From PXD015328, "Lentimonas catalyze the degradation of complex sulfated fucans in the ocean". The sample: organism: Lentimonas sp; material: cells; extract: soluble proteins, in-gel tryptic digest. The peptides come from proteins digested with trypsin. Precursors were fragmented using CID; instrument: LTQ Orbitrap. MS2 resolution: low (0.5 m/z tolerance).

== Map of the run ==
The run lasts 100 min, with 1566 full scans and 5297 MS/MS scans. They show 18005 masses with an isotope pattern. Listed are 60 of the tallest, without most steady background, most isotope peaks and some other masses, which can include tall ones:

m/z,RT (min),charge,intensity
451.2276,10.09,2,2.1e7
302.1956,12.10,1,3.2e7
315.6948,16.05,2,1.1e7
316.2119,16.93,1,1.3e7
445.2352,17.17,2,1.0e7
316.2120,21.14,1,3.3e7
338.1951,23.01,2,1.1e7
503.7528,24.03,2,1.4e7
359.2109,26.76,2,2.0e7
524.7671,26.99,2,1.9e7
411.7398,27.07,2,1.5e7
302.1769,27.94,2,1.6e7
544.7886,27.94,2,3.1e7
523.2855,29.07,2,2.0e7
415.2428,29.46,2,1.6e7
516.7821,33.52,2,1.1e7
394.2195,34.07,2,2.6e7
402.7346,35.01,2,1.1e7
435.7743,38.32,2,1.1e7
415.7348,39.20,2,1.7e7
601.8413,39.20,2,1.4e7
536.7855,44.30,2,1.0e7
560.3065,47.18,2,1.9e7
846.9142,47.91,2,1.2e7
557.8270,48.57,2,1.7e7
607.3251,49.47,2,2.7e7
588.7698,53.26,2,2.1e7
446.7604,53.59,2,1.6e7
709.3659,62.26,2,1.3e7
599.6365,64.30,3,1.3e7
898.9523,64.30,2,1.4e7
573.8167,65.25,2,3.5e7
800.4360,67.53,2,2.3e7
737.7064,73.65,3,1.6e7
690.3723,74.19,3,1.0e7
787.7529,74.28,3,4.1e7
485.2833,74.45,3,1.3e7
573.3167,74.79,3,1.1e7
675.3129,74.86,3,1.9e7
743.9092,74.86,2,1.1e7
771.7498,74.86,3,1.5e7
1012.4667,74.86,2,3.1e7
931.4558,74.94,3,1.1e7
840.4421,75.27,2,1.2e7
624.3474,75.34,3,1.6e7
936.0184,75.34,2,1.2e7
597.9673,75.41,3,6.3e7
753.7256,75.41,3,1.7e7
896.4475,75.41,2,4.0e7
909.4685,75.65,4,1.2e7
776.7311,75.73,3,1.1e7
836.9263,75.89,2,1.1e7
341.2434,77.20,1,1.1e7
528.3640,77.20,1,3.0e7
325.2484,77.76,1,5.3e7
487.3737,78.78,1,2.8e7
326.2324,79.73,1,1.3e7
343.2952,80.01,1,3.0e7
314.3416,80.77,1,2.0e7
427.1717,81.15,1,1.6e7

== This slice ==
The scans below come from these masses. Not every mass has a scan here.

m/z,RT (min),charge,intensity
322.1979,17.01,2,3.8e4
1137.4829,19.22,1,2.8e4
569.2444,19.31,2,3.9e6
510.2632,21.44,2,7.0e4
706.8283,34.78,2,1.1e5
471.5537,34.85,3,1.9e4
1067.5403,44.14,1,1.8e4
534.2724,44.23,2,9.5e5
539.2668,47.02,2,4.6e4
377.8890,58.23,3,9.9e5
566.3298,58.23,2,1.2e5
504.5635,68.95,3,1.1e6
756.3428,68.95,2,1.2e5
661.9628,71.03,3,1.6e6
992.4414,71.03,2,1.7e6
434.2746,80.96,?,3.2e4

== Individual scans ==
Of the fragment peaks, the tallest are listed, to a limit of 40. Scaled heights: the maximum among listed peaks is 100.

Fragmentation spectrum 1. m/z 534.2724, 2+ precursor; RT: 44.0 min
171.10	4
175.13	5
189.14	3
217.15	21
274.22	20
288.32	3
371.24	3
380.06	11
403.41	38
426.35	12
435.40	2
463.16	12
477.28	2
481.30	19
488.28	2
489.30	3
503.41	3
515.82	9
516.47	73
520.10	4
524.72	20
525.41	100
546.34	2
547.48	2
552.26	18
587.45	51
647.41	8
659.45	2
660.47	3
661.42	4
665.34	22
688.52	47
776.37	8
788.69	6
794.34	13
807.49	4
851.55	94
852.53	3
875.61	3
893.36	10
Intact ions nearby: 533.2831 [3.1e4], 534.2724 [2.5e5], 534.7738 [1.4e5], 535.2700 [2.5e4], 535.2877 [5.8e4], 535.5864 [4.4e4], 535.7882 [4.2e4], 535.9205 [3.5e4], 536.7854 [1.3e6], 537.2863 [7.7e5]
Candidate peptides:
#1 TDYTALEVR, 0.99
Fragment matches:
171.10	4	n/a
175.13	5	y1
189.14	3	a2
217.15	21	b2
274.22	20	y2
288.32	3	n/a
371.24	3	n/a
380.06	11	b3
403.41	38	y3
426.35	12	y7++
435.40	2	n/a
463.16	12	b4-H2O
477.28	2	n/a
481.30	19	b4
488.28	2	n/a
489.30	3	n/a
503.41	3	n/a
515.82	9	n/a
516.47	73	y4
520.10	4	n/a
524.72	20	n/a
525.41	100	p-H2O++
546.34	2	n/a
547.48	2	n/a
552.26	18	b5
587.45	51	y5
647.41	8	b6-H2O
659.45	2	n/a
660.47	3	n/a
661.42	4	n/a
665.34	22	b6
688.52	47	y6
776.37	8	b7-H2O
788.69	6	n/a
794.34	13	b7
807.49	4	n/a
851.55	94	y7
852.53	3	y7 M+1
875.61	3	b8-H2O
893.36	10	b8

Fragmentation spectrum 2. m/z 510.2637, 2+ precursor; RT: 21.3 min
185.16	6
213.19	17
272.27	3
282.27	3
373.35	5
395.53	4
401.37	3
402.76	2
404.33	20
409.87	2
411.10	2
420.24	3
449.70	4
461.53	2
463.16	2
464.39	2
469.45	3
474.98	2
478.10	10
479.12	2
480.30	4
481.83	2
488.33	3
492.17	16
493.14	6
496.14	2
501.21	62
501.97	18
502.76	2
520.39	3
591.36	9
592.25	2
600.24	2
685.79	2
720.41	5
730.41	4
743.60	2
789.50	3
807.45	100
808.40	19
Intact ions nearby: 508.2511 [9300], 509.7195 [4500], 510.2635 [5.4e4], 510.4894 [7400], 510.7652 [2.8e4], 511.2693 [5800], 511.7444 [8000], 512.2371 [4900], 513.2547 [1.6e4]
Candidate peptides:
#1 LVSEAM(ox)TPR, 0.99
Fragment matches:
185.16	6	a2
213.19	17	b2
272.27	3	n/a
282.27	3	b3-H2O
373.35	5	y3
395.53	4	n/a
401.37	3	a4
402.76	2	n/a
404.33	20	y7++
409.87	2	n/a
411.10	2	n/a
420.24	3	n/a
449.70	4	n/a
461.53	2	n/a
463.16	2	n/a
464.39	2	n/a
469.45	3	n/a
474.98	2	n/a
478.10	10	n/a
479.12	2	n/a
480.30	4	n/a
481.83	2	n/a
488.33	3	n/a
492.17	16	n/a
493.14	6	n/a
496.14	2	n/a
501.21	62	p-H2O++
501.97	18	n/a
502.76	2	n/a
520.39	3	y4
591.36	9	y5
592.25	2	y5 M+1
600.24	2	n/a
685.79	2	n/a
720.41	5	n/a
730.41	4	b7-H2O
743.60	2	n/a
789.50	3	y7-H2O
807.45	100	y7
808.40	19	y7 M+1

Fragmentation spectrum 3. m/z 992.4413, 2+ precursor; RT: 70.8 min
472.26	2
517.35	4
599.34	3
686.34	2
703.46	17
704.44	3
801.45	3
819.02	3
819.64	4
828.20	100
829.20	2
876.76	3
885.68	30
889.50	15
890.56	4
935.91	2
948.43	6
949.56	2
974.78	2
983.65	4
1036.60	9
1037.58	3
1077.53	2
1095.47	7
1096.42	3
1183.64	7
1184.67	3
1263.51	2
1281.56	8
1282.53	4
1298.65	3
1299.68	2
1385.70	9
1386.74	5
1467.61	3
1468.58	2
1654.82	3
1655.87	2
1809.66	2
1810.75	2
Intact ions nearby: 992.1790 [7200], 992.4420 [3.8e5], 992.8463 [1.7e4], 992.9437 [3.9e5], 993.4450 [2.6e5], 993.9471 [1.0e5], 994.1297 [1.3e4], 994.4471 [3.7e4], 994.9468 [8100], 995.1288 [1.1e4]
Candidate peptides:
#1 ITDPGDSDFFWGEQVDR, 0.99
Fragment matches:
472.26	2	n/a
517.35	4	y4
599.34	3	b6
686.34	2	n/a
703.46	17	y6
704.44	3	y6 M+1
801.45	3	b8
819.02	3	y14-H2O++
819.64	4	n/a
828.20	100	y14++
829.20	2	n/a
876.76	3	n/a
885.68	30	y15++
889.50	15	y7
890.56	4	y7 M+1
935.91	2	n/a
948.43	6	b9
949.56	2	b9 M+1
974.78	2	n/a
983.65	4	p-H2O++
1036.60	9	y8
1037.58	3	y8 M+1
1077.53	2	b10-H2O
1095.47	7	b10
1096.42	3	b10 M+1
1183.64	7	y9
1184.67	3	y9 M+1
1263.51	2	b11-H2O
1281.56	8	b11
1282.53	4	b11 M+1
1298.65	3	y10
1299.68	2	y10 M+1
1385.70	9	y11
1386.74	5	y11 M+1
1467.61	3	b13
1468.58	2	b13 M+1
1654.82	3	y14
1655.87	2	y14 M+1
1809.66	2	n/a
1810.75	2	n/a

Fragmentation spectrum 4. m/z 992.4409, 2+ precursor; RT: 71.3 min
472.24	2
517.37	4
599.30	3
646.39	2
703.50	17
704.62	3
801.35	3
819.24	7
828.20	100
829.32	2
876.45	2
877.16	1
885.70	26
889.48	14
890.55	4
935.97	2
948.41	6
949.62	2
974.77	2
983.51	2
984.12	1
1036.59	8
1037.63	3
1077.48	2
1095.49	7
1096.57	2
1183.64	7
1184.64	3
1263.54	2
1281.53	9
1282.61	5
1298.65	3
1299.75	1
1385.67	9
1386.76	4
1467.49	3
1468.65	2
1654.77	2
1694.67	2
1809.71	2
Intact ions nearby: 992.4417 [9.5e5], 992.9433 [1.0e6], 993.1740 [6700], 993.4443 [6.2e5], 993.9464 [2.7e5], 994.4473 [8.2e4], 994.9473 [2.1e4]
Same precursor as scan 3. Recurring here: scan 3's y7, y8, y9, y10, y11, y14, y14++ and y15++.
Candidate peptides:
#1 ITDPGDSDFFWGEQVDR, 0.99
Fragment matches:
472.24	2	n/a
517.37	4	y4
599.30	3	b6
646.39	2	y5
703.50	17	y6
704.62	3	y6 M+1
801.35	3	b8
819.24	7	n/a
828.20	100	y14++
829.32	2	n/a
876.45	2	n/a
877.16	1	n/a
885.70	26	y15++
889.48	14	y7
890.55	4	y7 M+1
935.97	2	n/a
948.41	6	b9
949.62	2	n/a
974.77	2	n/a
983.51	2	p-H2O++
984.12	1	n/a
1036.59	8	y8
1037.63	3	y8 M+1
1077.48	2	b10-H2O
1095.49	7	b10
1096.57	2	b10 M+1
1183.64	7	y9
1184.64	3	y9 M+1
1263.54	2	b11-H2O
1281.53	9	b11
1282.61	5	b11 M+1
1298.65	3	y10
1299.75	1	y10 M+1
1385.67	9	y11
1386.76	4	y11 M+1
1467.49	3	n/a
1468.65	2	n/a
1654.77	2	y14
1694.67	2	b15
1809.71	2	b16

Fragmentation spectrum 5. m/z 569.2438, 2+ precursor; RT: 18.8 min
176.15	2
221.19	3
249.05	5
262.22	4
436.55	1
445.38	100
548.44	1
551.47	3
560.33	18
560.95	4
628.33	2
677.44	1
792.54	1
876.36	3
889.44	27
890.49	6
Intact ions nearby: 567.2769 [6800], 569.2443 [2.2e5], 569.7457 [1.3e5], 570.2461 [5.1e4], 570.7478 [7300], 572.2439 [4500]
Candidate peptides:
#1 FTPDENGDSR, 0.99
Fragment matches:
176.15	2	n/a
221.19	3	a2
249.05	5	b2
262.22	4	y2
436.55	1	n/a
445.38	100	y8++
548.44	1	n/a
551.47	3	n/a
560.33	18	p-H2O++
560.95	4	n/a
628.33	2	n/a
677.44	1	n/a
792.54	1	n/a
876.36	3	b8
889.44	27	y8
890.49	6	y8 M+1

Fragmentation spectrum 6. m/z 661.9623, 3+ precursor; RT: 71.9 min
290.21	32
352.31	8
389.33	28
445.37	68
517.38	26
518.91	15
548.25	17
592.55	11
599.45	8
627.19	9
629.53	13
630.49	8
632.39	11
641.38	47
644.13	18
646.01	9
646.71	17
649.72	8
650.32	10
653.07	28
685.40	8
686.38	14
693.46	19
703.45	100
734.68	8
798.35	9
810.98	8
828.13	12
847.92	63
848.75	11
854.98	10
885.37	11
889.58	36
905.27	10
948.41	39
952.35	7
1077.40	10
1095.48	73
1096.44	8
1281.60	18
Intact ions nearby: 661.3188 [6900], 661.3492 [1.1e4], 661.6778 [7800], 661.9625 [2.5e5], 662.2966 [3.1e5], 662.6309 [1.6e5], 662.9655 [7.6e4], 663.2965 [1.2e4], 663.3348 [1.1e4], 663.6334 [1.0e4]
Same neutral mass as scan 4, in a different charge state. Shared peaks include scan 4's b9, b10, b11, y4, y6, y7, y14++ and y15++.
Candidate peptides:
#1 ITDPGDSDFFWGEQVDR, 0.99
Fragment matches:
290.21	32	y2
352.31	8	y6++
389.33	28	y3
445.37	68	y7++
517.38	26	y4
518.91	15	y8++
548.25	17	b10++
592.55	11	y9++
599.45	8	b6
627.19	9	n/a
629.53	13	n/a
630.49	8	n/a
632.39	11	b11-H2O++
641.38	47	b11++
644.13	18	n/a
646.01	9	n/a
646.71	17	n/a
649.72	8	y10++
650.32	10	n/a
653.07	28	n/a
685.40	8	y6-H2O
686.38	14	b7
693.46	19	y11++
703.45	100	y6
734.68	8	b13++
798.35	9	b14++
810.98	8	n/a
828.13	12	y14++
847.92	63	b15++
848.75	11	n/a
854.98	10	n/a
885.37	11	y15++
889.58	36	y7
905.27	10	b16++
948.41	39	b9
952.35	7	n/a
1077.40	10	n/a
1095.48	73	b10
1096.44	8	b10 M+1
1281.60	18	b11

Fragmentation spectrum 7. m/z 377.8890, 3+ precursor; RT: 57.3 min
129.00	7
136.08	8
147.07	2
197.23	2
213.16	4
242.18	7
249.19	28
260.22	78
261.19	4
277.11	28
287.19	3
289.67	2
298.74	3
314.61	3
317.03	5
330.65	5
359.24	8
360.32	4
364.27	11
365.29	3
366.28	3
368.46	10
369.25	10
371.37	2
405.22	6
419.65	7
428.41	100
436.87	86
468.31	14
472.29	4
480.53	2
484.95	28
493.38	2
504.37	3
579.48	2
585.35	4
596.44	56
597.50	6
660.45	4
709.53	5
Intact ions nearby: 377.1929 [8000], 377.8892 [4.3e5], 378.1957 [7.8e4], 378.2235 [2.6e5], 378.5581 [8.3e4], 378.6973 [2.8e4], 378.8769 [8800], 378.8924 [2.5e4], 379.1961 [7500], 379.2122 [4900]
Candidate peptides:
#1 YLQVRPDLK, 0.99
Fragment matches:
129.00	7	n/a
136.08	8	n/a
147.07	2	y1
197.23	2	n/a
213.16	4	n/a
242.18	7	y2-H2O
249.19	28	a2
260.22	78	y2
261.19	4	n/a
277.11	28	b2
287.19	3	n/a
289.67	2	n/a
298.74	3	n/a
314.61	3	y5++
317.03	5	n/a
330.65	5	b5++
359.24	8	n/a
360.32	4	n/a
364.27	11	y6++
365.29	3	n/a
366.28	3	n/a
368.46	10	n/a
369.25	10	n/a
371.37	2	n/a
405.22	6	b3
419.65	7	n/a
428.41	100	y7++
436.87	86	b7++
468.31	14	n/a
472.29	4	y4
480.53	2	n/a
484.95	28	y8++
493.38	2	b8++
504.37	3	b4
579.48	2	n/a
585.35	4	n/a
596.44	56	n/a
597.50	6	n/a
660.45	4	b5
709.53	5	n/a

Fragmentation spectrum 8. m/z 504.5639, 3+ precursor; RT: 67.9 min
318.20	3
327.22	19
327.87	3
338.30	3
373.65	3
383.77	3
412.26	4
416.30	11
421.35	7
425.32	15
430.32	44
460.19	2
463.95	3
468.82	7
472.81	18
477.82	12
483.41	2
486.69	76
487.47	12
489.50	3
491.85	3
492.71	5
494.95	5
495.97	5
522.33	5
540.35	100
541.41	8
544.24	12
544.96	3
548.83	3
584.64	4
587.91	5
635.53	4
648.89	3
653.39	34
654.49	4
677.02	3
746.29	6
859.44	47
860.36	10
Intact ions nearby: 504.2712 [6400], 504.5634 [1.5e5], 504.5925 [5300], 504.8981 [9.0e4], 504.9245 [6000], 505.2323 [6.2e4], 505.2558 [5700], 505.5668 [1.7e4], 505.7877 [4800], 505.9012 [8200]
Candidate peptides:
#1 GDHFSSDIIDSYR, 0.99
Fragment matches:
318.20	3	n/a
327.22	19	y5++
327.87	3	n/a
338.30	3	y2
373.65	3	n/a
383.77	3	y6++
412.26	4	n/a
416.30	11	n/a
421.35	7	n/a
425.32	15	y3
430.32	44	b8++
460.19	2	n/a
463.95	3	n/a
468.82	7	n/a
472.81	18	n/a
477.82	12	b9-H2O++
483.41	2	n/a
486.69	76	b9++
487.47	12	n/a
489.50	3	n/a
491.85	3	n/a
492.71	5	n/a
494.95	5	n/a
495.97	5	n/a
522.33	5	y4-H2O
540.35	100	y4
541.41	8	y4 M+1
544.24	12	b5
544.96	3	n/a
548.83	3	n/a
584.64	4	n/a
587.91	5	b11++
635.53	4	n/a
648.89	3	n/a
653.39	34	y5
654.49	4	y5 M+1
677.02	3	n/a
746.29	6	b7
859.44	47	b8
860.36	10	b8 M+1

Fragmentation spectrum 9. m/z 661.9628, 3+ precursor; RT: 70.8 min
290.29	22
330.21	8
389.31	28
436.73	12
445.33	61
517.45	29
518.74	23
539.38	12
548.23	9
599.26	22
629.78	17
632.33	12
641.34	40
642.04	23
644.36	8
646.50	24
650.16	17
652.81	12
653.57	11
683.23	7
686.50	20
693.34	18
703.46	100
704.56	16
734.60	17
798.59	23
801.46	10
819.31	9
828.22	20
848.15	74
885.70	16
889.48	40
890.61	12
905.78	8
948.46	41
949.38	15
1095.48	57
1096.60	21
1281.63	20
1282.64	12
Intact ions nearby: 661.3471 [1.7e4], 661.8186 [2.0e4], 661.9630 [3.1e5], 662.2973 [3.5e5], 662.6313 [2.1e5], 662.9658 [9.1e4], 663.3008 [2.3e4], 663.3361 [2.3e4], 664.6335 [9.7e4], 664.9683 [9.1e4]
Same neutral mass as scan 4, in a different charge state and at about the same time. The peaks in common include scan 4's b10, b11, y4, y5, y6, y7, y14++ and y15++.
Candidate peptides:
#1 ITDPGDSDFFWGEQVDR, 0.99
Fragment matches:
290.29	22	y2
330.21	8	b3
389.31	28	y3
436.73	12	n/a
445.33	61	y7++
517.45	29	y4
518.74	23	y8++
539.38	12	b10-H2O++
548.23	9	b10++
599.26	22	b6
629.78	17	n/a
632.33	12	b11-H2O++
641.34	40	b11++
642.04	23	n/a
644.36	8	n/a
646.50	24	y5
650.16	17	y10++
652.81	12	n/a
653.57	11	n/a
683.23	7	n/a
686.50	20	b7
693.34	18	y11++
703.46	100	y6
704.56	16	y6 M+1
734.60	17	b13++
798.59	23	b14++
801.46	10	b8
819.31	9	n/a
828.22	20	y14++
848.15	74	b15++
885.70	16	y15++
889.48	40	y7
890.61	12	y7 M+1
905.78	8	b16++
948.46	41	b9
949.38	15	b9 M+1
1095.48	57	b10
1096.60	21	b10 M+1
1281.63	20	b11
1282.64	12	b11 M+1

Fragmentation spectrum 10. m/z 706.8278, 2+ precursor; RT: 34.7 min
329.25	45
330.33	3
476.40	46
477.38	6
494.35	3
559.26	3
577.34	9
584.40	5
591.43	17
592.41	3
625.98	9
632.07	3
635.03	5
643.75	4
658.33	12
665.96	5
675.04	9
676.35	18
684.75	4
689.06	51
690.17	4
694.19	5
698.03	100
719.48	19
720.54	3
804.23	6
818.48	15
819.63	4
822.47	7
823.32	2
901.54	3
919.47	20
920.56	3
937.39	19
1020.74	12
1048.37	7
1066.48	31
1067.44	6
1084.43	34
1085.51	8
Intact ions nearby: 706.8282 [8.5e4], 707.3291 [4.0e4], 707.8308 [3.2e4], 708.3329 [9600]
Candidate peptides:
#1 SGTM(ox)TTVQDFPGR, 0.99
Fragment matches:
329.25	45	y3
330.33	3	n/a
476.40	46	y4
477.38	6	y4 M+1
494.35	3	b5
559.26	3	n/a
577.34	9	b6-H2O
584.40	5	y10++
591.43	17	y5
592.41	3	y5 M+1
625.98	9	y11-H2O++
632.07	3	n/a
635.03	5	y11++
643.75	4	n/a
658.33	12	n/a
665.96	5	n/a
675.04	9	n/a
676.35	18	b7-H2O
684.75	4	n/a
689.06	51	n/a
690.17	4	n/a
694.19	5	b7
698.03	100	p-H2O++
719.48	19	y6
720.54	3	y6 M+1
804.23	6	n/a
818.48	15	y7
819.63	4	y7 M+1
822.47	7	b8
823.32	2	b8 M+1
901.54	3	y8-H2O
919.47	20	y8 or b9-H2O
920.56	3	n/a
937.39	19	b9
1020.74	12	y9
1048.37	7	n/a
1066.48	31	b10-H2O
1067.44	6	n/a
1084.43	34	b10
1085.51	8	b10 M+1

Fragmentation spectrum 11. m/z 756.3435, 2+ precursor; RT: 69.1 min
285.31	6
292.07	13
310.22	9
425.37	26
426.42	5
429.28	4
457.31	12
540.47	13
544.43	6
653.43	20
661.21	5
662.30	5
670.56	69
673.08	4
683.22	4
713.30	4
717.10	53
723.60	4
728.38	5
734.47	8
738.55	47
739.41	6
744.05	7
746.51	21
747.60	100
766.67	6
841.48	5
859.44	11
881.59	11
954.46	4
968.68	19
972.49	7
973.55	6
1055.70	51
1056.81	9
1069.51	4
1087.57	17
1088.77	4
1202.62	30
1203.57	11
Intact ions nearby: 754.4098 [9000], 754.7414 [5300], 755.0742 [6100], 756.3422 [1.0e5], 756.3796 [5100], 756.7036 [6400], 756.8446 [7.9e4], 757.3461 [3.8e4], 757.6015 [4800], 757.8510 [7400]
Same neutral mass as scan 8, at another charge. Shared peaks include scan 8's b5, b7, b8, y3, y4 and y5.
Candidate peptides:
#1 GDHFSSDIIDSYR, 0.99
Fragment matches:
285.31	6	n/a
292.07	13	b3-H2O
310.22	9	b3
425.37	26	y3
426.42	5	y3 M+1
429.28	4	a4
457.31	12	b4
540.47	13	y4
544.43	6	b5
653.43	20	y5
661.21	5	n/a
662.30	5	n/a
670.56	69	y11++
673.08	4	n/a
683.22	4	n/a
713.30	4	n/a
717.10	53	n/a
723.60	4	n/a
728.38	5	b7-H2O
734.47	8	n/a
738.55	47	n/a
739.41	6	n/a
744.05	7	n/a
746.51	21	b7
747.60	100	p-H2O++
766.67	6	y6
841.48	5	b8-H2O
859.44	11	b8
881.59	11	y7
954.46	4	b9-H2O
968.68	19	y8
972.49	7	b9
973.55	6	n/a
1055.70	51	y9
1056.81	9	y9 M+1
1069.51	4	b10-H2O
1087.57	17	b10
1088.77	4	b10 M+1
1202.62	30	y10
1203.57	11	y10 M+1

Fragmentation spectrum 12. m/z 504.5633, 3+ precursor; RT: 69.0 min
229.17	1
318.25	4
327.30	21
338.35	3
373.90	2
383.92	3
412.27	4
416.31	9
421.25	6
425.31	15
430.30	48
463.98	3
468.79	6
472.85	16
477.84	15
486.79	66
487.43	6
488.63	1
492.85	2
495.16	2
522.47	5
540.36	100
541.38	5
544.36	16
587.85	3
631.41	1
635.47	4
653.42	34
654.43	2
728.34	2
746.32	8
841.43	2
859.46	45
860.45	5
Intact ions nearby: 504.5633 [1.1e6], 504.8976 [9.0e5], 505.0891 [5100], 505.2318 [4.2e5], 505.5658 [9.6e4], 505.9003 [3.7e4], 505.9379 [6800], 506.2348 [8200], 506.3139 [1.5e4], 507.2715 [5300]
Same precursor as scan 8. Shared peaks include that scan's b9++, b11++, y2, y3, y4, y5, y5++ and y6++.
Candidate peptides:
#1 GDHFSSDIIDSYR, 0.99
Fragment matches:
229.17	1	n/a
318.25	4	n/a
327.30	21	y5++
338.35	3	y2
373.90	2	b7++
383.92	3	y6++
412.27	4	n/a
416.31	9	n/a
421.25	6	b8-H2O++
425.31	15	y3
430.30	48	b8++
463.98	3	n/a
468.79	6	n/a
472.85	16	n/a
477.84	15	b9-H2O++
486.79	66	b9++
487.43	6	n/a
488.63	1	n/a
492.85	2	n/a
495.16	2	n/a
522.47	5	n/a
540.36	100	y4
541.38	5	y4 M+1
544.36	16	b5 or b10++
587.85	3	b11++
631.41	1	b6
635.47	4	y5-H2O
653.42	34	y5
654.43	2	y5 M+1
728.34	2	n/a
746.32	8	b7
841.43	2	n/a
859.46	45	b8
860.45	5	b8 M+1

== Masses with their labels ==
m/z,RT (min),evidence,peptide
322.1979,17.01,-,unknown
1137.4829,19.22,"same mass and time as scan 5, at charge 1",FTPDENGDSR
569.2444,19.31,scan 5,FTPDENGDSR
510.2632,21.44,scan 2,LVSEAM(ox)TPR
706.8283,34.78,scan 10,SGTM(ox)TTVQDFPGR
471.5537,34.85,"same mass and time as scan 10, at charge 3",SGTM(ox)TTVQDFPGR
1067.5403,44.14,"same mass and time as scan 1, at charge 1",TDYTALEVR
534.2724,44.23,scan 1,TDYTALEVR
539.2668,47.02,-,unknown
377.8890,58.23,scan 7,YLQVRPDLK
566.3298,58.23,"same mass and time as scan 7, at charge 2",YLQVRPDLK
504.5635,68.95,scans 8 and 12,GDHFSSDIIDSYR
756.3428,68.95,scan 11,GDHFSSDIIDSYR
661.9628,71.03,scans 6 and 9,ITDPGDSDFFWGEQVDR
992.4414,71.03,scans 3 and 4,ITDPGDSDFFWGEQVDR
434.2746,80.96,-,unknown